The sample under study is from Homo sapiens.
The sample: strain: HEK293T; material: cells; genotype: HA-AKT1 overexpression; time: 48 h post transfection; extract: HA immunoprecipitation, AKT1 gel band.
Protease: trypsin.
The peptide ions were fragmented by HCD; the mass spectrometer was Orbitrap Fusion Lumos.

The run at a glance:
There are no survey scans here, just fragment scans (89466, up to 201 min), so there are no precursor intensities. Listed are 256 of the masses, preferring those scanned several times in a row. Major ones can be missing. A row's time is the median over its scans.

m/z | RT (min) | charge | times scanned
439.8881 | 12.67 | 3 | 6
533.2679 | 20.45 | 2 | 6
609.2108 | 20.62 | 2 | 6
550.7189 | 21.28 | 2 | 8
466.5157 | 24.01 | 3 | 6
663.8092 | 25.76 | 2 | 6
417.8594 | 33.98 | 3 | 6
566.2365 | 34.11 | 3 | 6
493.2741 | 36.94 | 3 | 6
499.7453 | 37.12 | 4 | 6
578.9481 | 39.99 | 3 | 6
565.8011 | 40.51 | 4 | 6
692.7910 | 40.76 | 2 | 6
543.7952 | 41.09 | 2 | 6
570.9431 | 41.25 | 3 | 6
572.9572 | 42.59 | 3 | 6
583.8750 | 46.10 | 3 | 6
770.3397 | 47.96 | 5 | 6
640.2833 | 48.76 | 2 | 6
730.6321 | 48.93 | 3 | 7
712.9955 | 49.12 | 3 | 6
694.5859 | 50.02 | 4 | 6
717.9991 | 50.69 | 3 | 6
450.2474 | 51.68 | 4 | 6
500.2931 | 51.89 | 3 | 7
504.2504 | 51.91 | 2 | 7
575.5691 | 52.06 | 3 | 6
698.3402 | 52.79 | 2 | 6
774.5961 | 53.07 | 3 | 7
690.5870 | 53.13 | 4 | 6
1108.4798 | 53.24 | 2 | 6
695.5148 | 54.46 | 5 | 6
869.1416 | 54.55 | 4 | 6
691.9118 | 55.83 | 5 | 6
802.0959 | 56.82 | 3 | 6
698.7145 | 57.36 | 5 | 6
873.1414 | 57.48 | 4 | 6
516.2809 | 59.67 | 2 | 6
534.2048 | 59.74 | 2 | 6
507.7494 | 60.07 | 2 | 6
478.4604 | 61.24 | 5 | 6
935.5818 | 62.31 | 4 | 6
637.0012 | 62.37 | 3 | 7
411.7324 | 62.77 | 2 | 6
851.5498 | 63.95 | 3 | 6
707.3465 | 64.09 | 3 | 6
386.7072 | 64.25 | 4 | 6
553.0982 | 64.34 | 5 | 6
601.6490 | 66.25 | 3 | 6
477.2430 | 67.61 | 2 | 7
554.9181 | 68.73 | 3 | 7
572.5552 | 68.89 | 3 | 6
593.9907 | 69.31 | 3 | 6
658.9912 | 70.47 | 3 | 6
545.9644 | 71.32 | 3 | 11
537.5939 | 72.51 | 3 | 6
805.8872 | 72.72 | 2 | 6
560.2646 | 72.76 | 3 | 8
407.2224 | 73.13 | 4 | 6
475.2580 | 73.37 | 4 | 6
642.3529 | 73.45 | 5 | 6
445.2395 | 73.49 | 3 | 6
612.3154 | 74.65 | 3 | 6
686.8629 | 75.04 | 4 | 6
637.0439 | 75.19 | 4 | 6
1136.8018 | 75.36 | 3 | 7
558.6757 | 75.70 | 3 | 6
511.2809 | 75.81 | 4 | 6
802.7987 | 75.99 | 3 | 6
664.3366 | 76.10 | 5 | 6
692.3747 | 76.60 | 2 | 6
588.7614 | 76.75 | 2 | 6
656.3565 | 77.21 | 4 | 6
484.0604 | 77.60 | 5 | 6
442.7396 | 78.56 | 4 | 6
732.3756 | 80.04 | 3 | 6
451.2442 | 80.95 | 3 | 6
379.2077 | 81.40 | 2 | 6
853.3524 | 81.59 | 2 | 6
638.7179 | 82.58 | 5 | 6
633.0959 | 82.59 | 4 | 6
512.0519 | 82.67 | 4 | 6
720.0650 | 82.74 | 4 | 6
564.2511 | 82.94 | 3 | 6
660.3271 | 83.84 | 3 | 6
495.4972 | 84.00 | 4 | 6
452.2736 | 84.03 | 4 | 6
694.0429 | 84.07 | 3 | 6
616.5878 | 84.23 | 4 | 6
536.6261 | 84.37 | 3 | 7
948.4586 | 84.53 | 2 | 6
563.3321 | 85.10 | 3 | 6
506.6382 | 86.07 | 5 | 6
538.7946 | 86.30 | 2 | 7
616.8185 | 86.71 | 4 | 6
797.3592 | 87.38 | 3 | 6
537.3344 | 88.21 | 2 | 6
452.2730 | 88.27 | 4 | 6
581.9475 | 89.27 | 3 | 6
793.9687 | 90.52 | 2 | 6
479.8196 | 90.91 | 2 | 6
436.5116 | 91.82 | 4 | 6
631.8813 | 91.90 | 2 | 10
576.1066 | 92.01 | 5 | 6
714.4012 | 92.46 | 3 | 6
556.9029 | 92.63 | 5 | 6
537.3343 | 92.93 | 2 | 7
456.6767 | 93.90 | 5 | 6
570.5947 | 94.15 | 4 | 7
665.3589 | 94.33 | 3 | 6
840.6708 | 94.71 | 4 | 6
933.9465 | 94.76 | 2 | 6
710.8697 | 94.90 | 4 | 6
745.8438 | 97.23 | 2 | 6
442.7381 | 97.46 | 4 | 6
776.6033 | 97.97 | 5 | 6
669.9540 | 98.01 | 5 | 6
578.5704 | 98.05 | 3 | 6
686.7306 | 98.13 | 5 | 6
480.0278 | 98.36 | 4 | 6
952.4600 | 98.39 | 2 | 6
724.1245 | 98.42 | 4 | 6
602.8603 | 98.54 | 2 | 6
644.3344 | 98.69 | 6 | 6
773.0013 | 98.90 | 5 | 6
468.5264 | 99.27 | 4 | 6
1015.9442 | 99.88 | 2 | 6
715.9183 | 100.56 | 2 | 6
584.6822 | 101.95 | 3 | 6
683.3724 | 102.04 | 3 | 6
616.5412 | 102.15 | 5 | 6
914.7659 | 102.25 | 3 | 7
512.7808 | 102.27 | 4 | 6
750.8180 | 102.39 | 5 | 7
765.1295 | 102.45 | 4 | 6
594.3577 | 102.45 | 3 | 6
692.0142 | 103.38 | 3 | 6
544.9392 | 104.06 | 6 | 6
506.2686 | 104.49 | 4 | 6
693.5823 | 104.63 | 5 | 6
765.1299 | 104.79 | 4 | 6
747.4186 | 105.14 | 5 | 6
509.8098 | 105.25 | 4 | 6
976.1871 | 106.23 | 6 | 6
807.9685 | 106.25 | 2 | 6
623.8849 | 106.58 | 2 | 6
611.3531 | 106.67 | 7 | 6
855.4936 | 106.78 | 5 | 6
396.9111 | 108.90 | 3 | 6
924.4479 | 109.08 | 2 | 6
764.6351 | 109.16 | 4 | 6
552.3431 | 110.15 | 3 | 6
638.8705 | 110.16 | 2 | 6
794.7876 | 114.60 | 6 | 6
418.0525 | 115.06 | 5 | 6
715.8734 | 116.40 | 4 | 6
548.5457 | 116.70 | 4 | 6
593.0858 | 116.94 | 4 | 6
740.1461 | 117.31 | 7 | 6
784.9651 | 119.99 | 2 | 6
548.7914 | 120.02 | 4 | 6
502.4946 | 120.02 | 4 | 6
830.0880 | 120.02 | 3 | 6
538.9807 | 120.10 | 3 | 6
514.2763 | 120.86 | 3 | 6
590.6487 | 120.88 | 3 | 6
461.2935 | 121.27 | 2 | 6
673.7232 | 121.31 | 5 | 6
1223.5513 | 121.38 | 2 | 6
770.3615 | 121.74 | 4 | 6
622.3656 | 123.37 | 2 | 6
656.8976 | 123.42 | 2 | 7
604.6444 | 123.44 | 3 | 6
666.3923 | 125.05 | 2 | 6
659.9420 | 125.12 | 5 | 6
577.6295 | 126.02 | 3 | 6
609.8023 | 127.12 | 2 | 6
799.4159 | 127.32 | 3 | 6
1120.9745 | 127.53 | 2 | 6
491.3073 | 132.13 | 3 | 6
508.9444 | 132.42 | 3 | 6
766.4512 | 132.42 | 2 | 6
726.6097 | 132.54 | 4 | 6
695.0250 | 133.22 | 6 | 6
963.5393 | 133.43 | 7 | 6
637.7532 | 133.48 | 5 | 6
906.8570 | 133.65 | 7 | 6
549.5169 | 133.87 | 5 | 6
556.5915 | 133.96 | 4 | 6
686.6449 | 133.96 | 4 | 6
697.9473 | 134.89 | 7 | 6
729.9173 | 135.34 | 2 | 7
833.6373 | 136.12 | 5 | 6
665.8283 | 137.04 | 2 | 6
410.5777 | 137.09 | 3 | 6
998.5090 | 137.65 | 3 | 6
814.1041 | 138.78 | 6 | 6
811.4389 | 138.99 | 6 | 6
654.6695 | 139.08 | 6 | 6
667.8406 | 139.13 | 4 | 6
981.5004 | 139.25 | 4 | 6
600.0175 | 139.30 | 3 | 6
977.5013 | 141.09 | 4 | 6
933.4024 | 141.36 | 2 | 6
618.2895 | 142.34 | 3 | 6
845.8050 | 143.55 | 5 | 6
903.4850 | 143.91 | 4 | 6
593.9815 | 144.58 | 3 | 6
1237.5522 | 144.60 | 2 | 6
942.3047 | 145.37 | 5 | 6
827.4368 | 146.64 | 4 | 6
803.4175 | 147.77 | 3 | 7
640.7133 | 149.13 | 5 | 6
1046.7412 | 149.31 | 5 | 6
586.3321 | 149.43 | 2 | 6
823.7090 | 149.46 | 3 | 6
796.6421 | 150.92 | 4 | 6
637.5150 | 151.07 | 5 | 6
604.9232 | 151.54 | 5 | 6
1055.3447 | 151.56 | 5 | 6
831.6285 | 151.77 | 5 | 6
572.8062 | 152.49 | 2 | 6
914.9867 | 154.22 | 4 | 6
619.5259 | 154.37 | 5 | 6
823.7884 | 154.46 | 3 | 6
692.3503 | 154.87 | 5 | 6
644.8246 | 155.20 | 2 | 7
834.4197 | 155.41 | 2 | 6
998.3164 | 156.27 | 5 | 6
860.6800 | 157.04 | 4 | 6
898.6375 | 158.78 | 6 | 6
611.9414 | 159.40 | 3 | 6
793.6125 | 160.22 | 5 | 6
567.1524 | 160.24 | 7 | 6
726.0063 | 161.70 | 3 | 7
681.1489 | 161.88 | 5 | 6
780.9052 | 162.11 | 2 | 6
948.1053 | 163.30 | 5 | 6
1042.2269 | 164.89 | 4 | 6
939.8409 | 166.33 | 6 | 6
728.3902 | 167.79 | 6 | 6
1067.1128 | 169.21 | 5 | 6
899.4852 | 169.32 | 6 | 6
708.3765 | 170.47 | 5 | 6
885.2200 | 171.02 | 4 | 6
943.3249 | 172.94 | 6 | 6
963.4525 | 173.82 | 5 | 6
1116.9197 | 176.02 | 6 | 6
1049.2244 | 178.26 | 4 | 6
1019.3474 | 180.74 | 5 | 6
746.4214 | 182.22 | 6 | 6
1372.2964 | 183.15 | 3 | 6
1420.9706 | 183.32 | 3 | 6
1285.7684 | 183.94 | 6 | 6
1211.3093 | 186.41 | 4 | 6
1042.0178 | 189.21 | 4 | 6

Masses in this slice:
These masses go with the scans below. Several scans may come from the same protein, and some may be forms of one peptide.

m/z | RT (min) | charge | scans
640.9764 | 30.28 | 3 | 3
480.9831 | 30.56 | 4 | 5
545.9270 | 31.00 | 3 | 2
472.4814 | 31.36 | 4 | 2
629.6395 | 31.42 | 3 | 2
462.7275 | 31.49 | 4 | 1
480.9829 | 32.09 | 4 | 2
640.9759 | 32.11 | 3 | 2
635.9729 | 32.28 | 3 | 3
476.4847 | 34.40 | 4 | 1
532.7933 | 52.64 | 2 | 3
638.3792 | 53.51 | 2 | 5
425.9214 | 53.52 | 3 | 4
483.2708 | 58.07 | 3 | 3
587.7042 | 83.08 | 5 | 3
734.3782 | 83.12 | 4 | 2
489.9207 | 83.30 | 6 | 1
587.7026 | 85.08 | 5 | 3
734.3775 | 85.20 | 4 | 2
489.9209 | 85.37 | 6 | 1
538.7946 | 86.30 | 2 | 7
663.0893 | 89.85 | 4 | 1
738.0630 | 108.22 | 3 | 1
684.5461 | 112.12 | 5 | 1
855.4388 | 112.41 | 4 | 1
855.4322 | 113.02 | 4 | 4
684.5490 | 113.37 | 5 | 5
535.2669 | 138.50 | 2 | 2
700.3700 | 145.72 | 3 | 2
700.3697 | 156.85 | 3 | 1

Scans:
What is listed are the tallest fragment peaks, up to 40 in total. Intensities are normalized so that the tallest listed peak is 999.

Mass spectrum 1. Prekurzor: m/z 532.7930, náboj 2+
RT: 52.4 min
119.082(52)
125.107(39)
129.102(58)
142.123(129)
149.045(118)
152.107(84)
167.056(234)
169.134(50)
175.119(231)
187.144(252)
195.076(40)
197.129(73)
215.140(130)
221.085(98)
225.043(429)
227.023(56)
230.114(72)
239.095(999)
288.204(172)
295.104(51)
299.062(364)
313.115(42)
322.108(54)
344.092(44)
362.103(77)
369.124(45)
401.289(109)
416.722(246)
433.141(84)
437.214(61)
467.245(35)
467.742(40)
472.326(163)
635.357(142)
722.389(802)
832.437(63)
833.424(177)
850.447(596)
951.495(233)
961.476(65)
Fragment ions: y1+ 175.119 | y2+ 288.204 | y3+ 401.289 | y4+ 472.326 | y5+ 635.357 | y6+ 722.389 | y7+ 850.447 | y8+ 951.495 | b2+ 215.140 | y7-H2O+ 832.437 | y7-NH3+ 833.424 | y7-H2O++ 416.722 | y8-H2O++ 467.245 | y8-NH3++ 467.742 | b2-H2O+ 197.129 | a2+ 187.144 | internal TQ 230.114 | internal SM(diox)A 322.108
Best match: LTQSM(diox)AIIR
Probability: 90%
From: Glutathione S-transferase class-mu 26 kDa isozyme (P08515, Schistosoma japonicum)

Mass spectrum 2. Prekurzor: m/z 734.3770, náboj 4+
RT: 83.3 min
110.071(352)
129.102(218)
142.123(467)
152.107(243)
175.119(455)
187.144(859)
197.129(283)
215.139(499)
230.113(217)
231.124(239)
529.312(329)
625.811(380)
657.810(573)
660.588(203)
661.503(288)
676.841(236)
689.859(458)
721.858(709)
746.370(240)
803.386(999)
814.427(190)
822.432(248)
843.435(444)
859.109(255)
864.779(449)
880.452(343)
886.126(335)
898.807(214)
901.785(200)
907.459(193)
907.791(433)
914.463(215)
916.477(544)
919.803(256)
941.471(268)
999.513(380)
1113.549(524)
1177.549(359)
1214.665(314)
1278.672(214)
Fragment ions: y1+ 175.119 | y4+ 529.312 | y6+ 746.370 | y7+ 803.386 | y8+ 916.477 | y10+ 1177.549 | y11++ 657.810 | y12++ 721.858 | y22+++ 864.779 | y23+++ 907.459 | b2+ 215.139 | y9-CH4SO+ 999.513 | y10-CH4SO+ 1113.549 | y11-CH4SO++ 625.811 | y12-CH4SO++ 689.859 | b2-H2O+ 197.129 | a2+ 187.144 | internal TQ 230.113 | imm. H 110.071 | y23+++ iso1 907.791
Best match: LTQSM(ox)AIIRYIADKHNM(ox)LGGC(cam)PKER
Probability: 90%
From: Glutathione S-transferase class-mu 26 kDa isozyme (P08515, Schistosoma japonicum)

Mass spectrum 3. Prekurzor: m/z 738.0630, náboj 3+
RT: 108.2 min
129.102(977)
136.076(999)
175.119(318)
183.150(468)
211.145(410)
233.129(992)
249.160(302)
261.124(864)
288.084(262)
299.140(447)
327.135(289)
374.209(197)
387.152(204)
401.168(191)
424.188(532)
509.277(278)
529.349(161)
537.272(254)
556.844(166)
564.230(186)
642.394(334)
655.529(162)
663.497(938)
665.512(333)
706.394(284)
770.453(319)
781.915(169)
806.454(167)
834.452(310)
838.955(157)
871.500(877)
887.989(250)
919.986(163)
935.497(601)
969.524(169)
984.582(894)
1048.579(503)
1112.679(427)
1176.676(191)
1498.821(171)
Fragment ions: y1+ 175.119 | y6+ 706.394 | y7+ 834.452 | y8+ 935.497 | y9+ 1048.579 | y10+ 1176.676 | y14++ 781.915 | y16++ 919.986 | b2+ 211.145 | b3+ 374.209 | b4+ 537.272 | y6-CH4SO+ 642.394 | y7-CH4SO+ 770.453 | y8-CH4SO+ 871.500 | y9-CH4SO+ 984.582 | y10-CH4SO+ 1112.679 | y14-CH4SO+ 1498.821 | y16-CH4SO++ 887.989 | a2+ 183.150 | a4+ 509.277 | internal DGD 288.084 | internal DGDV 387.152 | internal IDGD 401.168 | internal PYY 424.188 | imm. Y 136.076
Best match: LPYYIDGDVKLTQSM(ox)AIIR
Probability: 99%
From: Glutathione S-transferase class-mu 26 kDa isozyme (P08515, Schistosoma japonicum)

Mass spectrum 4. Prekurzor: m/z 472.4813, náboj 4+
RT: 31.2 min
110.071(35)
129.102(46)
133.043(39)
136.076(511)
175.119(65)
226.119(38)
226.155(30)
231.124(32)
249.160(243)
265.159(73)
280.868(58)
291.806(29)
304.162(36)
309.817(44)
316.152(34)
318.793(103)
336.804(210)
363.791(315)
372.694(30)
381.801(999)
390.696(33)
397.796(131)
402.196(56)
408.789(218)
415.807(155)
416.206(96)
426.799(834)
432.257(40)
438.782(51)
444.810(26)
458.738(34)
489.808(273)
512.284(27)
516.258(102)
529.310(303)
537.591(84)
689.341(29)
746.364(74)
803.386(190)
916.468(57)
Relative to scan 2, the neutral mass is about 1047.58 Da lighter. The peaks in common include scan 2's y1+, y4+, y6+, y7+ and y8+.
Fragment ions: y1+ 175.119 | y2+ 304.162 | y3+ 432.257 | y4+ 529.310 | y4++ 265.159 | y5+ 689.341 | y6+ 746.364 | y7+ 803.386 | y7++ 402.196 | y8+ 916.468 | y8++ 458.738 | y14+++ 537.591 | y4-NH3+ 512.284 | a2+ 249.160 | imm. H 110.071 | imm. C(cam) 133.043 | imm. Y 136.076
Best match: YIAD(-h2o)KHNM(ox)LGGC(cam)PKER
Probability: 75%
From: Glutathione S-transferase class-mu 26 kDa isozyme (P08515, Schistosoma japonicum), if the peptide is right

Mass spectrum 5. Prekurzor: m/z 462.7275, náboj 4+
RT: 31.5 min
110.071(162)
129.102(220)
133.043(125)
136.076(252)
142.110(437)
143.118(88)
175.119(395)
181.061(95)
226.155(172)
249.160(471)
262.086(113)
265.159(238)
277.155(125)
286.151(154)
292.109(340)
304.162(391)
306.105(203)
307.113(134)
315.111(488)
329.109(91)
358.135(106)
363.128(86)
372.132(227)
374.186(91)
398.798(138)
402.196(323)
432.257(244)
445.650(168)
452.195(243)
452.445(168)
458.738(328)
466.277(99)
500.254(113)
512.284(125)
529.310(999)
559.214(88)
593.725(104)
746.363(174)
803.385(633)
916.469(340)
Fragment ions: y1+ 175.119 | y2+ 304.162 | y3+ 432.257 | y4+ 529.310 | y4++ 265.159 | y7+ 746.363 | b2+ 277.155 | y2-H2O+ 286.151 | y4-NH3+ 512.284 | a2+ 249.160 | internal PK 226.155 | internal NM(ox) 262.086 | internal GGCP 315.111 | imm. H 110.071 | imm. Y 136.076
Best match: YIADKHNM(ox)LGGCPKER
Probability: 90%
From: Glutathione S-transferase class-mu 26 kDa isozyme (P08515, Schistosoma japonicum)

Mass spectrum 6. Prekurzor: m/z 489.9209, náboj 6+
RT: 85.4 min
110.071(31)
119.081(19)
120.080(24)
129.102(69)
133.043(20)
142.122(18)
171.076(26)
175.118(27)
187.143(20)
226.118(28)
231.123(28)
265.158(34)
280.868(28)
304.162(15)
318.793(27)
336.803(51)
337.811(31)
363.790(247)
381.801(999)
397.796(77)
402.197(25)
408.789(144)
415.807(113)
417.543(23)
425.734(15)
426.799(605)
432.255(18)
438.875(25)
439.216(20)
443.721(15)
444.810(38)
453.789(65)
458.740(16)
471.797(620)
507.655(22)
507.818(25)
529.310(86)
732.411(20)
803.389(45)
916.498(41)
Same neutral mass as scan 2, at another charge, but 2 min later. Recurring here: scan 2's y1+, y4+ and y7+.
Fragment ions: y1+ 175.118 | y2+ 304.162 | y3+ 432.255 | y4+ 529.310 | y4++ 265.158 | y7+ 803.389 | y7++ 402.197 | y8++ 458.740 | y11+++ 438.875 | a2+ 187.143 | imm. H 110.071 | imm. C(cam) 133.043
Best match: LTQSM(ox)AIIRYIADKHNM(ox)LGGC(cam)PKER
Probability: 90%
From: Glutathione S-transferase class-mu 26 kDa isozyme (P08515, Schistosoma japonicum)

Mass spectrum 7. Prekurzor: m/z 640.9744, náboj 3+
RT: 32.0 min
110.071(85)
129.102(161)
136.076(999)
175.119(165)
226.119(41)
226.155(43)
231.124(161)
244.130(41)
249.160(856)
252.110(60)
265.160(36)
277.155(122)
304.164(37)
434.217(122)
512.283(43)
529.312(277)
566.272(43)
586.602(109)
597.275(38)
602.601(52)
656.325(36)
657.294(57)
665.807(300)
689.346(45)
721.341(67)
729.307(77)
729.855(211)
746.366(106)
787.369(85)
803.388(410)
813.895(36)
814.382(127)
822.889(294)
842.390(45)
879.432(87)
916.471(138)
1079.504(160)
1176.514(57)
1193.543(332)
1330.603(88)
Relative to scan 5, the neutral mass is about 73.02 Da heavier. Recurring here: scan 5's b2+, y1+, y2+, y4+ and y4++.
Fragment ions: y1+ 175.119 | y2+ 304.164 | y4+ 529.312 | y4++ 265.160 | y5+ 689.346 | y6+ 746.366 | y7+ 803.388 | y8+ 916.471 | y9+ 1079.504 | y10+ 1193.543 | y10++ 597.275 | y11+ 1330.603 | y11++ 665.807 | y12++ 729.855 | y13++ 787.369 | y14++ 822.889 | y15++ 879.432 | b2+ 277.155 | y4-NH3+ 512.283 | y10-NH3+ 1176.514 | y11-NH3++ 657.294 | y12-NH3++ 721.341 | y14-NH3++ 814.382 | a2+ 249.160 | internal PK 226.155 | internal DK 244.130 | internal HN 252.110 | imm. H 110.071 | imm. Y 136.076
Best match: YIADKHNM(diox)LGGC(cam)PKER
Probability: 90%
From: Glutathione S-transferase class-mu 26 kDa isozyme (P08515, Schistosoma japonicum)

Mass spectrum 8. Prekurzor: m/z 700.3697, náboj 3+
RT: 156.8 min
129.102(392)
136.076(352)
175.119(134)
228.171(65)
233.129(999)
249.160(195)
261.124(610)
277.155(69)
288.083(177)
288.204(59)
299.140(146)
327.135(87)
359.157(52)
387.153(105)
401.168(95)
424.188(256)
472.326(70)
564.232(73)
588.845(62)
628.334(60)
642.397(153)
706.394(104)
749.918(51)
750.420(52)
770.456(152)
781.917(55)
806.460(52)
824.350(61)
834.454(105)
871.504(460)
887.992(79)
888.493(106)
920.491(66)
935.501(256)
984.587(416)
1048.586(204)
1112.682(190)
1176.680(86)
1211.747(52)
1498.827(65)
Relative to scan 3, the neutral mass is about 113.08 Da lighter. Shared peaks include that scan's y1+, y6+, y7+, y8+, y9+, y10+ and y14++. Shifted by that mass: scan 3's b3+ to 261.124 (b2+ here), b4+ to 424.188 (b3+ here).
Fragment ions: y1+ 175.119 | y2+ 288.204 | y4+ 472.326 | y6+ 706.394 | y7+ 834.454 | y8+ 935.501 | y9+ 1048.586 | y10+ 1176.680 | y10++ 588.845 | y14++ 781.917 | b2+ 261.124 | b3+ 424.188 | b7+ 824.350 | y6-CH4SO+ 642.397 | y7-CH4SO+ 770.456 | y8-CH4SO+ 871.504 | y9-CH4SO+ 984.587 | y10-CH4SO+ 1112.682 | y11-CH4SO+ 1211.747 | y14-CH4SO+ 1498.827 | y14-CH4SO++ 749.918 | a2+ 233.129 | internal VK 228.171 | internal YI-CO 249.160 | internal YI 277.155 | internal DGD 288.083 | internal YY-CO 299.140 | internal YY 327.135 | internal DGDV 387.153 | internal IDGD 401.168 | imm. Y 136.076 | y14-CH4SO++ iso1 750.420
Best match: PYYIDGDVKLTQSM(ox)AIIR
Probability: 99%
From: Glutathione S-transferase class-mu 26 kDa isozyme (P08515, Schistosoma japonicum)

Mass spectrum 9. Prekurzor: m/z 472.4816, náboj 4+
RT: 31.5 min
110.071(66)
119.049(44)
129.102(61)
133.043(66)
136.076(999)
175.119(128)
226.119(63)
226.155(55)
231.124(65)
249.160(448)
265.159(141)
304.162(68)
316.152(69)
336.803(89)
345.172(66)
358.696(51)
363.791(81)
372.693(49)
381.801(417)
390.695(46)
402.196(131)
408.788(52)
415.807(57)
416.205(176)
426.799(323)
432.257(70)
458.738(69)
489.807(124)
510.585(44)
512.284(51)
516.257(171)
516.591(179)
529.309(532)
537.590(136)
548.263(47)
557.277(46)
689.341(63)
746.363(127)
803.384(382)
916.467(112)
Against scan 5, the neutral mass is about 39.02 Da heavier. Recurring here: that scan's y1+, y2+, y3+, y4+ and y4++.
Fragment ions: y1+ 175.119 | y2+ 304.162 | y3+ 432.257 | y4+ 529.309 | y4++ 265.159 | y5+ 689.341 | y5++ 345.172 | y6+ 746.363 | y7+ 803.384 | y7++ 402.196 | y8+ 916.467 | y8++ 458.738 | y14+++ 537.590 | y4-NH3+ 512.284 | a2+ 249.160 | internal D(-h2o)K 226.119 | internal PK 226.155 | imm. H 110.071 | imm. C(cam) 133.043 | imm. Y 136.076
Best match: YIAD(-h2o)KHNM(ox)LGGC(cam)PKER
Probability: 75%
From: Glutathione S-transferase class-mu 26 kDa isozyme (P08515, Schistosoma japonicum), if the peptide is right

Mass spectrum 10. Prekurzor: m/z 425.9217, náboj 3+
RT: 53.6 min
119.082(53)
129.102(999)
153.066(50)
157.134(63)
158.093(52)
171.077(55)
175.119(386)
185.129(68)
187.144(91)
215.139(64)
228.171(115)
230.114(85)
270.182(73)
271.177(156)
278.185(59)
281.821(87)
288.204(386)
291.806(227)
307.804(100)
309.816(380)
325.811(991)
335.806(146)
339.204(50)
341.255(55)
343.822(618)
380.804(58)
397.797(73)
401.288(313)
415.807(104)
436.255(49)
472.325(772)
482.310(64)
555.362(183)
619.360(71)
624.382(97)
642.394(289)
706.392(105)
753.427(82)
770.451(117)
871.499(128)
Relative to scan 8, the neutral mass is about 823.34 Da lighter. The peaks in common include scan 8's y1+, y2+, y4+ and y6+.
Fragment ions: y1+ 175.119 | y2+ 288.204 | y3+ 401.288 | y4+ 472.325 | y5+ 619.360 | y6+ 706.392 | b2+ 228.171 | b3+ 341.255 | y1-NH3+ 158.093 | y2-NH3+ 271.177 | y5-CH4SO+ 555.362 | y6-CH4SO+ 642.394 | y7-CH4SO+ 770.451 | y8-CH4SO+ 871.499
Best match: VKLTQSM(ox)AIIR
Probability: 99%
From: Glutathione S-transferase class-mu 26 kDa isozyme (P08515, Schistosoma japonicum)

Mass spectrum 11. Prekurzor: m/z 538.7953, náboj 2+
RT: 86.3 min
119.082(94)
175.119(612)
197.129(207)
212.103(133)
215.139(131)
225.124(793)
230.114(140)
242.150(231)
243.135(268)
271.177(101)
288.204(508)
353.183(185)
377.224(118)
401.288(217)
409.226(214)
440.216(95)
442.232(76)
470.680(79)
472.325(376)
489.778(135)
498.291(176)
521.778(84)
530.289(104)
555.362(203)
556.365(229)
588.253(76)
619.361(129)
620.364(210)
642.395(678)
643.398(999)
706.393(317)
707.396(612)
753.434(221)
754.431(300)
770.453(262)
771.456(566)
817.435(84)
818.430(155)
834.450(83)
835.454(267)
Against scan 10, the neutral mass is about 199.17 Da lighter. The peaks in common include that scan's y1+, y2+, y3+, y4+, y5+ and y6+.
Fragment ions: y1+ 175.119 | y2+ 288.204 | y3+ 401.288 | y4+ 472.325 | y5+ 619.361 | y6+ 706.393 | y7+ 834.450 | b2+ 243.135 | y2-NH3+ 271.177 | y5-CH4SO+ 555.362 | y6-CH4SO+ 642.395 | y7-CH4SO+ 770.453 | b2-H2O+ 225.124 | b3-H2O+ 353.183 | b4-H2O+ 440.216 | a2+ 215.139
Best match: (fo)-LTQSM(ox)AIIR
Probability: 90%
From: Glutathione S-transferase class-mu 26 kDa isozyme (P08515, Schistosoma japonicum)

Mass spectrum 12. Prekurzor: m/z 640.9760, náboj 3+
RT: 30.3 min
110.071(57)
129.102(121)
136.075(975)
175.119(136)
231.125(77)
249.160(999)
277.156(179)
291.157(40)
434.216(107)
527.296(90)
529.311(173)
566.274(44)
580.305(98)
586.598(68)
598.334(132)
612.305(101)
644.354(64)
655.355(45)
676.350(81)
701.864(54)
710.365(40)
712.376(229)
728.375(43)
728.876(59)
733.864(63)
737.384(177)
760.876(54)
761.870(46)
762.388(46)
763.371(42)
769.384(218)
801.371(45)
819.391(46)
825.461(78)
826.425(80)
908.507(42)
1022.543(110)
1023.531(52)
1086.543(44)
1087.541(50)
Fragment ions: -
Best match: no confident match

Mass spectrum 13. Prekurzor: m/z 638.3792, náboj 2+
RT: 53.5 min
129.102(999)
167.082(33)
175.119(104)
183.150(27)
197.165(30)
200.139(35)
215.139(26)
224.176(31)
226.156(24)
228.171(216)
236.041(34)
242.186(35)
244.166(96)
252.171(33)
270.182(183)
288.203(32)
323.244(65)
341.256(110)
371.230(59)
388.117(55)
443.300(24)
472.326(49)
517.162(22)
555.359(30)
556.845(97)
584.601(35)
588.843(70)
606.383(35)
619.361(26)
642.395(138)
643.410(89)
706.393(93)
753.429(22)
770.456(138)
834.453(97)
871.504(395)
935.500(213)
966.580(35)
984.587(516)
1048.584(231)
The same neutral mass as scan 10, in a different charge state and at about the same time. Recurring here: scan 10's b2+, b3+, y1+, y2+, y4+, y5+ and y6+.
Fragment ions: y1+ 175.119 | y2+ 288.203 | y4+ 472.326 | y5+ 619.361 | y6+ 706.393 | y7+ 834.453 | y8+ 935.500 | y9+ 1048.584 | y10++ 588.843 | b2+ 228.171 | b3+ 341.256 | y5-CH4SO+ 555.359 | y6-CH4SO+ 642.395 | y7-CH4SO+ 770.456 | y8-CH4SO+ 871.504 | y9-CH4SO+ 984.587 | y10-CH4SO++ 556.845 | b3-H2O+ 323.244 | prec-CH4SO++ 606.383
Best match: VKLTQSM(ox)AIIR
Probability: 99%
From: Glutathione S-transferase class-mu 26 kDa isozyme (P08515, Schistosoma japonicum)

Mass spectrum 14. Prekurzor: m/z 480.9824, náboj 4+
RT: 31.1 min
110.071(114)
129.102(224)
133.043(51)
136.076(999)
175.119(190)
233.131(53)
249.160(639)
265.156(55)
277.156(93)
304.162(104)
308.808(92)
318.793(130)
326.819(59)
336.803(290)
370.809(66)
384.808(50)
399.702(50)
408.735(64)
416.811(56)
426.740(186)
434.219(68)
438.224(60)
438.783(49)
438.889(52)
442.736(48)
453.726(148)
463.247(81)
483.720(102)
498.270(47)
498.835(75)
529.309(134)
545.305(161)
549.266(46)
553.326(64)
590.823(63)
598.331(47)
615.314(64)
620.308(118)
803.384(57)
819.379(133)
Fragment ions: y1+ 175.119 | y2+ 304.162 | y4+ 545.305 | y7+ 819.379 | b2+ 277.156 | a2+ 249.160 | imm. H 110.071 | imm. C(cam) 133.043 | imm. Y 136.076
Best match: YIADKHNM(ox)LGGC(cam)P(ox)KER
Probability: 15%
Lower-ranked matches: YIADKH(ox)NM(ox)LGGC(cam)PKER, 15%
The doubt is over which residue is modified.
From: Glutathione S-transferase class-mu 26 kDa isozyme (P08515, Schistosoma japonicum), if the peptide is right

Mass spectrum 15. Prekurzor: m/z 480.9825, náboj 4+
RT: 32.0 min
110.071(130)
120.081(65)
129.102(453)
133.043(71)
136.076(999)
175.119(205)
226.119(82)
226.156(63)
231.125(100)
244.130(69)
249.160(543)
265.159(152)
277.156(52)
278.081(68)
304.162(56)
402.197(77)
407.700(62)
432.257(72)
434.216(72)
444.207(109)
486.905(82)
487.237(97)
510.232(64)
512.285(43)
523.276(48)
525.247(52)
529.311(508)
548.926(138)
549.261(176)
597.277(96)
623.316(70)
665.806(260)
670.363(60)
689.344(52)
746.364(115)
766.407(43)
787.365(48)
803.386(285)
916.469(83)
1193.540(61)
Same neutral mass as scan 7, in a different charge state and at about the same time. The peaks in common include that scan's y5+, y6+, y7+, y8+, y10+, y10++, y11++ and y13++.
Fragment ions: y1+ 175.119 | y2+ 304.162 | y3+ 432.257 | y4+ 529.311 | y4++ 265.159 | y5+ 689.344 | y6+ 746.364 | y7+ 803.386 | y7++ 402.197 | y8+ 916.469 | y10+ 1193.540 | y10++ 597.277 | y11++ 665.806 | y11+++ 444.207 | y12+++ 486.905 | y13++ 787.365 | y13+++ 525.247 | y14+++ 548.926 | b2+ 277.156 | y4-NH3+ 512.285 | a2+ 249.160 | internal PK 226.156 | internal DK 244.130 | internal NM(diox) 278.081 | imm. H 110.071 | imm. C(cam) 133.043 | imm. Y 136.076 | y12+++ iso1 487.237 | y14+++ iso1 549.261
Best match: YIADKHNM(diox)LGGC(cam)PKER
Probability: 85%
From: Glutathione S-transferase class-mu 26 kDa isozyme (P08515, Schistosoma japonicum)

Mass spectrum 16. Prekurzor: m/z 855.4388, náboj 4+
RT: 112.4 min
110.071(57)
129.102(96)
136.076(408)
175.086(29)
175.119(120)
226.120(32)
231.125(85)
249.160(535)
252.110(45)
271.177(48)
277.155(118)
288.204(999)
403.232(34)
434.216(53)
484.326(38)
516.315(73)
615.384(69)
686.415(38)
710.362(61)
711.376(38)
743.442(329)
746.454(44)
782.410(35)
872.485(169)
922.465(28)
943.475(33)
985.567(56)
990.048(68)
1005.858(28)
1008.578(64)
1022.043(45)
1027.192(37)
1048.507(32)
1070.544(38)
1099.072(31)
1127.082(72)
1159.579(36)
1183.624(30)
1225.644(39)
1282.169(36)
Against scan 15, the neutral mass is about 1497.83 Da heavier. The peaks in common include scan 15's b2+ and y1+. Moved by the same mass, divided by the ion's charge: scan 15's y11+++ to 943.475 (y25+++ here).
Fragment ions: y1+ 175.119 | y2+ 288.204 | y3+ 403.232 | y4+ 516.315 | y5+ 615.384 | y6+ 686.415 | y7+ 743.442 | y8+ 872.485 | y9+ 985.567 | y18++ 1022.043 | y25+++ 943.475 | b2+ 277.155 | y2-NH3+ 271.177 | y18-CH4SO++ 990.048 | b6-H2O+ 710.362 | a2+ 249.160 | internal HN 252.110 | internal PKERAE 711.376 | imm. H 110.071 | imm. Y 136.076
Best match: YIADKHNM(ox)LGGC(cam)PKERAEISM(ox)LEGAVLDIR
Probability: 90%
From: Glutathione S-transferase class-mu 26 kDa isozyme (P08515, Schistosoma japonicum)

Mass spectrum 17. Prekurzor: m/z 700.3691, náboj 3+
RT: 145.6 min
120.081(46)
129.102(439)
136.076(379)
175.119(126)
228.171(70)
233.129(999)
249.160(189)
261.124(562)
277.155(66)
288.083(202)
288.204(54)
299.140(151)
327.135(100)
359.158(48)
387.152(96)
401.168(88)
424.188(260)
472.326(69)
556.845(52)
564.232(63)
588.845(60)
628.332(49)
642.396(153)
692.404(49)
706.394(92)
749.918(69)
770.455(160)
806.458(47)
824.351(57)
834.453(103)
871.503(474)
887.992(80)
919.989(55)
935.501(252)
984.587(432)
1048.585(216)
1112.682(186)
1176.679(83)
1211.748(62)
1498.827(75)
Same precursor as scan 8, but 11 min earlier. Recurring here: scan 8's y2+, y4+, y6+, y7+, y8+, y9+, y10+ and y10++.
Fragment ions: y1+ 175.119 | y2+ 288.204 | y4+ 472.326 | y6+ 706.394 | y7+ 834.453 | y8+ 935.501 | y9+ 1048.585 | y10+ 1176.679 | y10++ 588.845 | y16++ 919.989 | b2+ 261.124 | b3+ 424.188 | b7+ 824.351 | y6-CH4SO+ 642.396 | y7-CH4SO+ 770.455 | y8-CH4SO+ 871.503 | y9-CH4SO+ 984.587 | y10-CH4SO+ 1112.682 | y10-CH4SO++ 556.845 | y11-CH4SO+ 1211.748 | y14-CH4SO+ 1498.827 | y16-CH4SO++ 887.992 | a2+ 233.129 | internal VK 228.171 | internal YI-CO 249.160 | internal YI 277.155 | internal DGD 288.083 | internal YY-CO 299.140 | internal YY 327.135 | internal DGDV 387.152 | internal IDGD 401.168 | imm. Y 136.076
Best match: PYYIDGDVKLTQSM(ox)AIIR
Probability: 99%
From: Glutathione S-transferase class-mu 26 kDa isozyme (P08515, Schistosoma japonicum)

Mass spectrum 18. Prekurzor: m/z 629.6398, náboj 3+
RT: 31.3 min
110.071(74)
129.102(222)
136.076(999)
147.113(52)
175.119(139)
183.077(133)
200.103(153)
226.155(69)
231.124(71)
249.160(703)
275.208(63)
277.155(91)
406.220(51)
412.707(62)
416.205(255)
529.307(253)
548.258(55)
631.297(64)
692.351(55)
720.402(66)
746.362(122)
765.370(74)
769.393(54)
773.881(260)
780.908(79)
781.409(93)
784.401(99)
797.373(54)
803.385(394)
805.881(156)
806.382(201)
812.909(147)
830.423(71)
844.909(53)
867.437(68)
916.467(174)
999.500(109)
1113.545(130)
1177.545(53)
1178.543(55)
Against scan 5, this peptide measures about 39.02 Da heavier. Shared peaks include scan 5's b2+, y1+ and y4+.
Fragment ions: y1+ 175.119 | y4+ 529.307 | y6+ 746.362 | y7+ 803.385 | y8+ 916.467 | y10+ 1177.545 | y14++ 805.881 | b2+ 277.155 | b7++ 412.707 | y9-CH4SO+ 999.500 | y10-CH4SO+ 1113.545 | y14-CH4SO++ 773.881 | y14-NH3++ 797.373 | b6-H2O+ 692.351 | a2+ 249.160 | internal PK 226.155 | imm. H 110.071 | imm. Y 136.076 | y14++ iso1 806.382 | y10+ iso1 1178.543
Best match: YIAD(-h2o)KHNM(ox)LGGC(cam)PKER
Probability: 85%
From: Glutathione S-transferase class-mu 26 kDa isozyme (P08515, Schistosoma japonicum)

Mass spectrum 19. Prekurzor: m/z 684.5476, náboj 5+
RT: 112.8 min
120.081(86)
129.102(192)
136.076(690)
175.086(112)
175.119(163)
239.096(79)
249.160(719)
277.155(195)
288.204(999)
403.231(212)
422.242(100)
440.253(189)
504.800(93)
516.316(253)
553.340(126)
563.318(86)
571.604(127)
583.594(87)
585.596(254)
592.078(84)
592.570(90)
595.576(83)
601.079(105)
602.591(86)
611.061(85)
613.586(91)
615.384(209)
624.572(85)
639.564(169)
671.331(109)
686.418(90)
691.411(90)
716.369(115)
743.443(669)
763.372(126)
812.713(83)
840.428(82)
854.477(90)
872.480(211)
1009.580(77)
Same neutral mass as scan 16, at another charge and at about the same time. Recurring here: scan 16's y1+, y2+, y3+, y4+, y5+, y6+, y7+ and y8+.
Fragment ions: y1+ 175.119 | y2+ 288.204 | y3+ 403.231 | y4+ 516.316 | y5+ 615.384 | y6+ 686.418 | y7+ 743.443 | y8+ 872.480 | b2+ 277.155 | y8-H2O+ 854.477 | a2+ 249.160 | imm. Y 136.076
Best match: YIADKHNM(ox)LGGC(cam)PKERAEISM(ox)LEGAVLDIR
Probability: 90%
From: Glutathione S-transferase class-mu 26 kDa isozyme (P08515, Schistosoma japonicum)

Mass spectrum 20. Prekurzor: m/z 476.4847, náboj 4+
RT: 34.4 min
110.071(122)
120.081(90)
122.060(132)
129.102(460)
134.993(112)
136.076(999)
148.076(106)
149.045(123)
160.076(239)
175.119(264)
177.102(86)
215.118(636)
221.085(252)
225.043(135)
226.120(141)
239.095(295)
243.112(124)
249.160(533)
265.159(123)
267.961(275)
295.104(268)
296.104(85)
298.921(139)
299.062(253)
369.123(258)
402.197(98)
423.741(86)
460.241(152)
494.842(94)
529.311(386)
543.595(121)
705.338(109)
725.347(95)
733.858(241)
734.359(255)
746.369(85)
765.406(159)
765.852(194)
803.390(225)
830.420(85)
Fragment ions: y1+ 175.119 | y4+ 529.311 | y4++ 265.159 | y6+ 746.369 | y7+ 803.390 | y7++ 402.197 | a2+ 249.160 | imm. H 110.071 | imm. Y 136.076
Best match: YIADK(me)HNMLGGC(cam)PKER
Probability: 40%
From: Glutathione S-transferase class-mu 26 kDa isozyme (P08515, Schistosoma japonicum), if the peptide is right

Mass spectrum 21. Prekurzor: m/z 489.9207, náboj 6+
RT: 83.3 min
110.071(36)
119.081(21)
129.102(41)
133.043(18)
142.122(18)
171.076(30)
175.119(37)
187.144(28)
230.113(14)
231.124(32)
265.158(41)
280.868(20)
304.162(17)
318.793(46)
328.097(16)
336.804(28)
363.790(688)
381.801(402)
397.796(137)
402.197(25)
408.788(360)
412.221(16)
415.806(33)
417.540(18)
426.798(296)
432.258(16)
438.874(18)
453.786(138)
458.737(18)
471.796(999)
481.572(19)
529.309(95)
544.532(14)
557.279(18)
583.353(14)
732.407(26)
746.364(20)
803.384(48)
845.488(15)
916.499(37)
Same precursor as scan 6, but 2 min earlier. Shared peaks include scan 6's y2+, y3+, y4+, y4++, y7+, y7++, y8++ and y11+++.
Fragment ions: y1+ 175.119 | y2+ 304.162 | y3+ 432.258 | y4+ 529.309 | y4++ 265.158 | y6+ 746.364 | y7+ 803.384 | y7++ 402.197 | y8++ 458.737 | y11+++ 438.874 | y12+++ 481.572 | b4-H2O+ 412.221 | a2+ 187.144 | imm. H 110.071 | imm. C(cam) 133.043
Best match: LTQSM(ox)AIIRYIADKHNM(ox)LGGC(cam)PKER
Probability: 90%
From: Glutathione S-transferase class-mu 26 kDa isozyme (P08515, Schistosoma japonicum)

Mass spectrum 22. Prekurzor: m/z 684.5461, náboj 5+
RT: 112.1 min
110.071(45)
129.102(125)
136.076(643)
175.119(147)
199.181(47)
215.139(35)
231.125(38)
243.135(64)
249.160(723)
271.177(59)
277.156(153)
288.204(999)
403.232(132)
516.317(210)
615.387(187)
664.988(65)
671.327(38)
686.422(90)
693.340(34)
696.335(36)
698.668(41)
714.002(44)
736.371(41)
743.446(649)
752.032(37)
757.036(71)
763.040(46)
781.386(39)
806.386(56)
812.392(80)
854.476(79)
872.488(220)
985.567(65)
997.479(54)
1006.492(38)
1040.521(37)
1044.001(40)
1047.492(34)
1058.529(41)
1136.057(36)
Same precursor as scan 19. Shared peaks include that scan's y1+, y2+, y3+, y4+, y5+, y6+, y7+ and y8+.
Fragment ions: y1+ 175.119 | y2+ 288.204 | y3+ 403.232 | y4+ 516.317 | y5+ 615.387 | y6+ 686.422 | y7+ 743.446 | y8+ 872.488 | y9+ 985.567 | b2+ 277.156 | b18++ 1044.001 | b18+++ 696.335 | b20+++ 763.040 | y2-NH3+ 271.177 | y8-H2O+ 854.476 | a2+ 249.160 | internal EI-CO 215.139 | internal EI 243.135 | imm. H 110.071 | imm. Y 136.076
Best match: YIADKHNM(ox)LGGC(cam)PKERAEISM(ox)LEGAVLDIR
Probability: 90%
From: Glutathione S-transferase class-mu 26 kDa isozyme (P08515, Schistosoma japonicum)

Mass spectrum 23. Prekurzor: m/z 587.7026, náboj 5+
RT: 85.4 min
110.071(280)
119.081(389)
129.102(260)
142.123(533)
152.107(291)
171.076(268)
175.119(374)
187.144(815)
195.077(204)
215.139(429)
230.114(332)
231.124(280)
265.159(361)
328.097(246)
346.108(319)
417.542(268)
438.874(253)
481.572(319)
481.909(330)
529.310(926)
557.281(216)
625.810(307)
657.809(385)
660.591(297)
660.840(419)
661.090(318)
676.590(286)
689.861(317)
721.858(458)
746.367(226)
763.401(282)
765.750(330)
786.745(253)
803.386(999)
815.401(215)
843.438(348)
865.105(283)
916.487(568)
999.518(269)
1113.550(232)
The same neutral mass as scan 2, in a different charge state, but 2 min later. The peaks in common include that scan's b2+, y1+, y4+, y6+, y7+, y11++ and y12++.
Fragment ions: y1+ 175.119 | y4+ 529.310 | y4++ 265.159 | y6+ 746.367 | y7+ 803.386 | y11++ 657.809 | y11+++ 438.874 | y12++ 721.858 | y12+++ 481.572 | y20+++ 786.745 | b2+ 215.139 | y10-CH4SO+ 1113.550 | y11-CH4SO++ 625.810 | a2+ 187.144 | internal TQ 230.114 | imm. H 110.071 | y12+++ iso1 481.909
Best match: LTQSM(ox)AIIRYIADKHNM(ox)LGGC(cam)PKER
Probability: 90%
From: Glutathione S-transferase class-mu 26 kDa isozyme (P08515, Schistosoma japonicum)

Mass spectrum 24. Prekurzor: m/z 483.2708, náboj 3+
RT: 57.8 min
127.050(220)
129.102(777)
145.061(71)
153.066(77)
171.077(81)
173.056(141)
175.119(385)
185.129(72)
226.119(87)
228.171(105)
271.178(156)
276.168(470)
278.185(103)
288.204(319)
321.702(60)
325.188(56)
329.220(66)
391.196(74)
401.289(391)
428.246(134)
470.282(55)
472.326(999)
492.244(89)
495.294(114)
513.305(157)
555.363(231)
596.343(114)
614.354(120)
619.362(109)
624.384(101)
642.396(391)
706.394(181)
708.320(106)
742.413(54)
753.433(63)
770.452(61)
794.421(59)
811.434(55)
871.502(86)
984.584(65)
Against scan 13, the neutral mass is about 172.05 Da heavier. Recurring here: scan 13's y1+, y2+, y4+, y5+ and y6+. Shifted by that mass: that scan's b3+ to 513.305 (b5+ here).
Fragment ions: y1+ 175.119 | y2+ 288.204 | y3+ 401.289 | y4+ 472.326 | y5+ 619.362 | y6+ 706.394 | b2+ 173.056 | b5+ 513.305 | b6+ 614.354 | b7+ 742.413 | y2-NH3+ 271.178 | y5-CH4SO+ 555.363 | y6-CH4SO+ 642.396 | y7-CH4SO+ 770.452 | y8-CH4SO+ 871.502 | y9-CH4SO+ 984.584 | b5-H2O+ 495.294 | b6-H2O+ 596.343 | b8-H2O+ 811.434 | a2+ 145.061 | internal AI 185.129 | internal VK 228.171
Best match: GDVKLTQSM(ox)AIIR
Probability: 99%
From: Glutathione S-transferase class-mu 26 kDa isozyme (P08515, Schistosoma japonicum)

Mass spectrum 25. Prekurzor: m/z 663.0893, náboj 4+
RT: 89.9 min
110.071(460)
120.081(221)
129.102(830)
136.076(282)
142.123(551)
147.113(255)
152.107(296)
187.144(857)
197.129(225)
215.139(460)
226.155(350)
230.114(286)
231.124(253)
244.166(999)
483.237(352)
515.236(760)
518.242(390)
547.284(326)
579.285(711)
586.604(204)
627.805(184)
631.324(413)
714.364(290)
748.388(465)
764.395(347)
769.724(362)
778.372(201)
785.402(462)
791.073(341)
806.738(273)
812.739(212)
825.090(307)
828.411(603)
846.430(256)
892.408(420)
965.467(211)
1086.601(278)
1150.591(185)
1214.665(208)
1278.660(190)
Compared with scan 23, the neutral mass is about 285.15 Da lighter. Recurring here: that scan's b2+. Shifted by that mass, divided by the ion's charge: that scan's y4+ to 244.166 (y2+ here), y7+ to 518.242 (y5+ here), y11++ to 515.236 (y9++ here), y12++ to 579.285 (y10++ here).
Fragment ions: y1+ 147.113 | y2+ 244.166 | y5+ 518.242 | y6+ 631.324 | y7+ 778.372 | y8+ 892.408 | y9++ 515.236 | y10++ 579.285 | y20+++ 769.724 | b2+ 215.139 | y1-H2O+ 129.102 | y2-H2O+ 226.155 | y7-CH4SO+ 714.364 | y8-CH4SO+ 828.411 | y9-CH4SO+ 965.467 | y9-CH4SO++ 483.237 | y10-CH4SO++ 547.284 | b2-H2O+ 197.129 | a2+ 187.144 | internal TQ 230.114 | imm. H 110.071 | imm. Y 136.076
Best match: LTQSM(ox)AIIRYIADKHNM(ox)LGGC(cam)PK
Probability: 90%
From: Glutathione S-transferase class-mu 26 kDa isozyme (P08515, Schistosoma japonicum)

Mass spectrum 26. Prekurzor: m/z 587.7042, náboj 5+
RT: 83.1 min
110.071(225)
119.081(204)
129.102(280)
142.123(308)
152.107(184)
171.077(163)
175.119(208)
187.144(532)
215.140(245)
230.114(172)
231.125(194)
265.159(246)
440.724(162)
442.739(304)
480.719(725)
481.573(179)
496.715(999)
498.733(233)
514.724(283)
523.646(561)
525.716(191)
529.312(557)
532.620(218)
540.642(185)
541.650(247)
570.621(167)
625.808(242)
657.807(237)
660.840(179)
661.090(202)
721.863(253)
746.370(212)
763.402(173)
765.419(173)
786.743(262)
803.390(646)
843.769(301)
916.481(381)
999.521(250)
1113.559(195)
Same neutral mass as scan 6, in a different charge state, but 2 min earlier. Shared peaks include that scan's y1+, y4+, y4++ and y7+.
Fragment ions: y1+ 175.119 | y4+ 529.312 | y4++ 265.159 | y6+ 746.370 | y7+ 803.390 | y8+ 916.481 | y11++ 657.807 | y12++ 721.863 | y12+++ 481.573 | y20+++ 786.743 | b2+ 215.140 | y11-CH4SO++ 625.808 | a2+ 187.144 | imm. H 110.071
Best match: LTQSM(ox)AIIRYIADKHNM(ox)LGGC(cam)PKER
Probability: 90%
From: Glutathione S-transferase class-mu 26 kDa isozyme (P08515, Schistosoma japonicum)

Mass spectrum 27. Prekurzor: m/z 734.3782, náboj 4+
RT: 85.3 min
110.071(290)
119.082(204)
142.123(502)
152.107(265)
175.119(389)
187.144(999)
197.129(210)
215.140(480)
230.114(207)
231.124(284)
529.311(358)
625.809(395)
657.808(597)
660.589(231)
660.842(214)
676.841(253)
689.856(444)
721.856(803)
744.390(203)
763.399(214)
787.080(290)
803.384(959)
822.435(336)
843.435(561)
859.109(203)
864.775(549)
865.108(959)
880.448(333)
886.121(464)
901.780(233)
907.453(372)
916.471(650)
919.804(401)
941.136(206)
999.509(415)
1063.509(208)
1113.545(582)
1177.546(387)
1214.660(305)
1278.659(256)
The same neutral mass as scan 26, at another charge, but 2 min later. Shared peaks include that scan's b2+, y1+, y4+, y7+, y8+, y11++ and y12++.
Fragment ions: y1+ 175.119 | y4+ 529.311 | y7+ 803.384 | y8+ 916.471 | y9+ 1063.509 | y10+ 1177.546 | y11++ 657.808 | y12++ 721.856 | y22+++ 864.775 | y23+++ 907.453 | y24+++ 941.136 | b2+ 215.140 | y9-CH4SO+ 999.509 | y10-CH4SO+ 1113.545 | y11-CH4SO++ 625.809 | y12-CH4SO++ 689.856 | b2-H2O+ 197.129 | a2+ 187.144 | internal TQ 230.114 | imm. H 110.071 | y22+++ iso1 865.108
Best match: LTQSM(ox)AIIRYIADKHNM(ox)LGGC(cam)PKER
Probability: 90%
From: Glutathione S-transferase class-mu 26 kDa isozyme (P08515, Schistosoma japonicum)

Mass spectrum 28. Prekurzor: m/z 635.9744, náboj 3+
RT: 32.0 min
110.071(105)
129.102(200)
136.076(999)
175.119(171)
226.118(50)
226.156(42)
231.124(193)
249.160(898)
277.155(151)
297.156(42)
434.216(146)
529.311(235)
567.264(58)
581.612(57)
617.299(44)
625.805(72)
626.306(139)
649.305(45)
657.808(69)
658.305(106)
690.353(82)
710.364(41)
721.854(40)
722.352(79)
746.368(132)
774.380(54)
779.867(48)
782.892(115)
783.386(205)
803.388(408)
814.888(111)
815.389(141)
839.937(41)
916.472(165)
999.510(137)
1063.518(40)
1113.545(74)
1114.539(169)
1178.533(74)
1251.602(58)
Relative to scan 5, this peptide measures about 58.02 Da heavier. Recurring here: that scan's b2+, y1+ and y4+.
Fragment ions: y1+ 175.119 | y4+ 529.311 | y6+ 746.368 | y7+ 803.388 | y8+ 916.472 | y9+ 1063.518 | y10+ 1178.533 | y11++ 658.305 | y12++ 722.352 | y13++ 779.867 | y14++ 815.389 | b2+ 277.155 | y9-CH4SO+ 999.510 | y10-CH4SO+ 1114.539 | y11-CH4SO+ 1251.602 | y11-CH4SO++ 626.306 | y11-H2O++ 649.305 | y12-CH4SO++ 690.353 | y14-CH4SO++ 783.386 | b6-H2O+ 710.364 | a2+ 249.160 | internal PK 226.156 | imm. H 110.071 | imm. Y 136.076
Best match: YIADKHN(deam)M(ox)LGGC(cam)PKER
Probability: 98%
From: Glutathione S-transferase class-mu 26 kDa isozyme (P08515, Schistosoma japonicum)

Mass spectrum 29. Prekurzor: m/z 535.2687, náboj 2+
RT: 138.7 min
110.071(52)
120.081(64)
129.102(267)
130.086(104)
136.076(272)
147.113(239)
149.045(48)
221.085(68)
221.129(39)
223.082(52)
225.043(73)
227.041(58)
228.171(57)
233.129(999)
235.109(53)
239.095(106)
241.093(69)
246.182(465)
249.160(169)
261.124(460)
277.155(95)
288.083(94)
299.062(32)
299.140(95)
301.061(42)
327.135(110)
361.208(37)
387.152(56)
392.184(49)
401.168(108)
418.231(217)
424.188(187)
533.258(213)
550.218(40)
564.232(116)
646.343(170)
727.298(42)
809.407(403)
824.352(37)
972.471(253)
Relative to scan 17, the neutral mass is about 1029.56 Da lighter. The peaks in common include that scan's b2+, b3+ and b7+. Moved by the same mass: scan 17's y10+ to 147.113 (y1+ here).
Fragment ions: y1+ 147.113 | y2+ 246.182 | y3+ 361.208 | y4+ 418.231 | y5+ 533.258 | y6+ 646.343 | y7+ 809.407 | y8+ 972.471 | b2+ 261.124 | b3+ 424.188 | b7+ 824.352 | y1-H2O+ 129.102 | y1-NH3+ 130.086 | y2-H2O+ 228.171 | a2+ 233.129 | internal YI-CO 249.160 | internal YI 277.155 | internal DGD 288.083 | internal YY-CO 299.140 | internal YY 327.135 | internal DGDV 387.152 | internal YID 392.184 | internal IDGD 401.168 | imm. Y 136.076
Best match: PYYIDGDVK
Probability: 99%
From: Glutathione S-transferase class-mu 26 kDa isozyme (P08515, Schistosoma japonicum)

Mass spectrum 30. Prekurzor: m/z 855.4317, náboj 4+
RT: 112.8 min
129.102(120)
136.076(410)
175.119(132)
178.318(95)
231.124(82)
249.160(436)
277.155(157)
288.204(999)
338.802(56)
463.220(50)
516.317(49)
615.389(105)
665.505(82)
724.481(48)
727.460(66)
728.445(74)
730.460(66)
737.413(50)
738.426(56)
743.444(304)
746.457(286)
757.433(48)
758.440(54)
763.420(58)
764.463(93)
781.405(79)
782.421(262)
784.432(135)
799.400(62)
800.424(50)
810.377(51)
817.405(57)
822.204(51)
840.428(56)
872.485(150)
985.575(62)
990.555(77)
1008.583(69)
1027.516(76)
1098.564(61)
Same neutral mass as scan 22, at another charge. Recurring here: that scan's b2+, y1+, y2+, y4+, y5+, y7+, y8+ and y9+.
Fragment ions: y1+ 175.119 | y2+ 288.204 | y4+ 516.317 | y5+ 615.389 | y7+ 743.444 | y8+ 872.485 | y9+ 985.575 | b2+ 277.155 | b4+ 463.220 | a2+ 249.160 | imm. Y 136.076
Best match: YIADKHNM(ox)LGGC(cam)PKERAEISM(ox)LEGAVLDIR
Probability: 90%
From: Glutathione S-transferase class-mu 26 kDa isozyme (P08515, Schistosoma japonicum)

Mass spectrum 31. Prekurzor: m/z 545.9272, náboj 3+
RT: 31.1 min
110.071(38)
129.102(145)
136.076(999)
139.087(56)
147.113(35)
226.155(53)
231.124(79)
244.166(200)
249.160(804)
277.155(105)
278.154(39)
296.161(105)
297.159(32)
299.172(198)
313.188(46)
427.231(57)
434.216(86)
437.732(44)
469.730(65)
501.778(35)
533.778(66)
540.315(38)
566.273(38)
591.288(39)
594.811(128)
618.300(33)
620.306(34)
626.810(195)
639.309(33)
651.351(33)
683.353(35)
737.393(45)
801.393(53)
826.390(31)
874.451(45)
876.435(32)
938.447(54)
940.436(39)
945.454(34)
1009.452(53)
Fragment ions: -
Best match: unknown

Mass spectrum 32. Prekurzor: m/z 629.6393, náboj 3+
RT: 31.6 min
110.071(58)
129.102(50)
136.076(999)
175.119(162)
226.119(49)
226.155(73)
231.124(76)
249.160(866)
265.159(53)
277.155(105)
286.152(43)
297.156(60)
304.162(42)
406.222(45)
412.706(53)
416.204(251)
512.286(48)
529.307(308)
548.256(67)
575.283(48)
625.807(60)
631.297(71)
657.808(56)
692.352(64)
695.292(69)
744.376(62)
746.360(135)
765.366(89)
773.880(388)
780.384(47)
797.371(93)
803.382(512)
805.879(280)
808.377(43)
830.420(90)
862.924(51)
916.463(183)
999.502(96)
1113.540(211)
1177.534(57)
Same precursor as scan 18 and at about the same time. Recurring here: scan 18's b7++, y1+, y4+, y6+, y7+, y8+, y10+ and y14++.
Fragment ions: y1+ 175.119 | y2+ 304.162 | y4+ 529.307 | y4++ 265.159 | y6+ 746.360 | y7+ 803.382 | y8+ 916.463 | y10+ 1177.534 | y11++ 657.808 | y14++ 805.879 | y15+++ 575.283 | b2+ 277.155 | b7++ 412.706 | y2-H2O+ 286.152 | y4-NH3+ 512.286 | y9-CH4SO+ 999.502 | y10-CH4SO+ 1113.540 | y11-CH4SO++ 625.807 | y14-CH4SO++ 773.880 | y14-NH3++ 797.371 | b6-H2O+ 692.352 | a2+ 249.160 | internal D(-h2o)K 226.119 | internal PK 226.155 | internal AD(-h2o)K 297.156 | imm. H 110.071 | imm. Y 136.076
Best match: YIAD(-h2o)KHNM(ox)LGGC(cam)PKER
Probability: 85%
From: Glutathione S-transferase class-mu 26 kDa isozyme (P08515, Schistosoma japonicum)

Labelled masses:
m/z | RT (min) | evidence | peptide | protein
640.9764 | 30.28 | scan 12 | unknown | -
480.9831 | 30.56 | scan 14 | YIADKHNM(ox)LGGC(cam)P(ox)KER (only a guess) | Glutathione S-transferase class-mu 26 kDa isozyme (P08515), if the peptide is right
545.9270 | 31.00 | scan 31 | unknown | -
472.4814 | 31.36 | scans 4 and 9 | YIAD(-h2o)KHNM(ox)LGGC(cam)PKER (uncertain) | Glutathione S-transferase class-mu 26 kDa isozyme (P08515), if the peptide is right
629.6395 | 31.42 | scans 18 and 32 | YIAD(-h2o)KHNM(ox)LGGC(cam)PKER | Glutathione S-transferase class-mu 26 kDa isozyme (P08515)
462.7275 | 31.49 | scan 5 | YIADKHNM(ox)LGGCPKER | Glutathione S-transferase class-mu 26 kDa isozyme (P08515)
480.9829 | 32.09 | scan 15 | YIADKHNM(diox)LGGC(cam)PKER | Glutathione S-transferase class-mu 26 kDa isozyme (P08515)
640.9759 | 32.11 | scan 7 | YIADKHNM(diox)LGGC(cam)PKER | Glutathione S-transferase class-mu 26 kDa isozyme (P08515)
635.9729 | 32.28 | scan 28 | YIADKHN(deam)M(ox)LGGC(cam)PKER | Glutathione S-transferase class-mu 26 kDa isozyme (P08515)
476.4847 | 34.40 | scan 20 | YIADK(me)HNMLGGC(cam)PKER (only a guess) | Glutathione S-transferase class-mu 26 kDa isozyme (P08515), if the peptide is right
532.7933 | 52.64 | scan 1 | LTQSM(diox)AIIR | Glutathione S-transferase class-mu 26 kDa isozyme (P08515)
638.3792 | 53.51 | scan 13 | VKLTQSM(ox)AIIR | Glutathione S-transferase class-mu 26 kDa isozyme (P08515)
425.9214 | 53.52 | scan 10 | VKLTQSM(ox)AIIR | Glutathione S-transferase class-mu 26 kDa isozyme (P08515)
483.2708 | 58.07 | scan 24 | GDVKLTQSM(ox)AIIR | Glutathione S-transferase class-mu 26 kDa isozyme (P08515)
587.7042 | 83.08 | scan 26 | LTQSM(ox)AIIRYIADKHNM(ox)LGGC(cam)PKER | Glutathione S-transferase class-mu 26 kDa isozyme (P08515)
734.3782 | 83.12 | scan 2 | LTQSM(ox)AIIRYIADKHNM(ox)LGGC(cam)PKER | Glutathione S-transferase class-mu 26 kDa isozyme (P08515)
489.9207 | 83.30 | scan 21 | LTQSM(ox)AIIRYIADKHNM(ox)LGGC(cam)PKER | Glutathione S-transferase class-mu 26 kDa isozyme (P08515)
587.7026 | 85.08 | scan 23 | LTQSM(ox)AIIRYIADKHNM(ox)LGGC(cam)PKER | Glutathione S-transferase class-mu 26 kDa isozyme (P08515)
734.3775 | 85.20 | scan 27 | LTQSM(ox)AIIRYIADKHNM(ox)LGGC(cam)PKER | Glutathione S-transferase class-mu 26 kDa isozyme (P08515)
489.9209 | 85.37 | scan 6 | LTQSM(ox)AIIRYIADKHNM(ox)LGGC(cam)PKER | Glutathione S-transferase class-mu 26 kDa isozyme (P08515)
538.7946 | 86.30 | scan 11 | (fo)-LTQSM(ox)AIIR | Glutathione S-transferase class-mu 26 kDa isozyme (P08515)
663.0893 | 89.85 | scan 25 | LTQSM(ox)AIIRYIADKHNM(ox)LGGC(cam)PK | Glutathione S-transferase class-mu 26 kDa isozyme (P08515)
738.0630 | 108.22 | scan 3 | LPYYIDGDVKLTQSM(ox)AIIR | Glutathione S-transferase class-mu 26 kDa isozyme (P08515)
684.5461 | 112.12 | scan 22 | YIADKHNM(ox)LGGC(cam)PKERAEISM(ox)LEGAVLDIR | Glutathione S-transferase class-mu 26 kDa isozyme (P08515)
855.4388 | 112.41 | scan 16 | YIADKHNM(ox)LGGC(cam)PKERAEISM(ox)LEGAVLDIR | Glutathione S-transferase class-mu 26 kDa isozyme (P08515)
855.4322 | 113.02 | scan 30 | YIADKHNM(ox)LGGC(cam)PKERAEISM(ox)LEGAVLDIR | Glutathione S-transferase class-mu 26 kDa isozyme (P08515)
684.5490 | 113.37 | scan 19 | YIADKHNM(ox)LGGC(cam)PKERAEISM(ox)LEGAVLDIR | Glutathione S-transferase class-mu 26 kDa isozyme (P08515)
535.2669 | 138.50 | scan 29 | PYYIDGDVK | Glutathione S-transferase class-mu 26 kDa isozyme (P08515)
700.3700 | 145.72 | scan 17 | PYYIDGDVKLTQSM(ox)AIIR | Glutathione S-transferase class-mu 26 kDa isozyme (P08515)
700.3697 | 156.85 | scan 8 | PYYIDGDVKLTQSM(ox)AIIR | Glutathione S-transferase class-mu 26 kDa isozyme (P08515)

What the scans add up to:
- Scans 1, 2, 3, 5, 6, 7, 8, 10, 11, 13, 15, 16, 17, 18, 19, 21, 22, 23, 24, 25, 26, 27, 28, 29, 30 and 32: 10 peptides of Glutathione S-transferase class-mu 26 kDa isozyme (P08515, Schistosoma japonicum). These scans cover residues 55-103 of its 218 residues. Scans 4, 9, 14 and 20 may belong here too.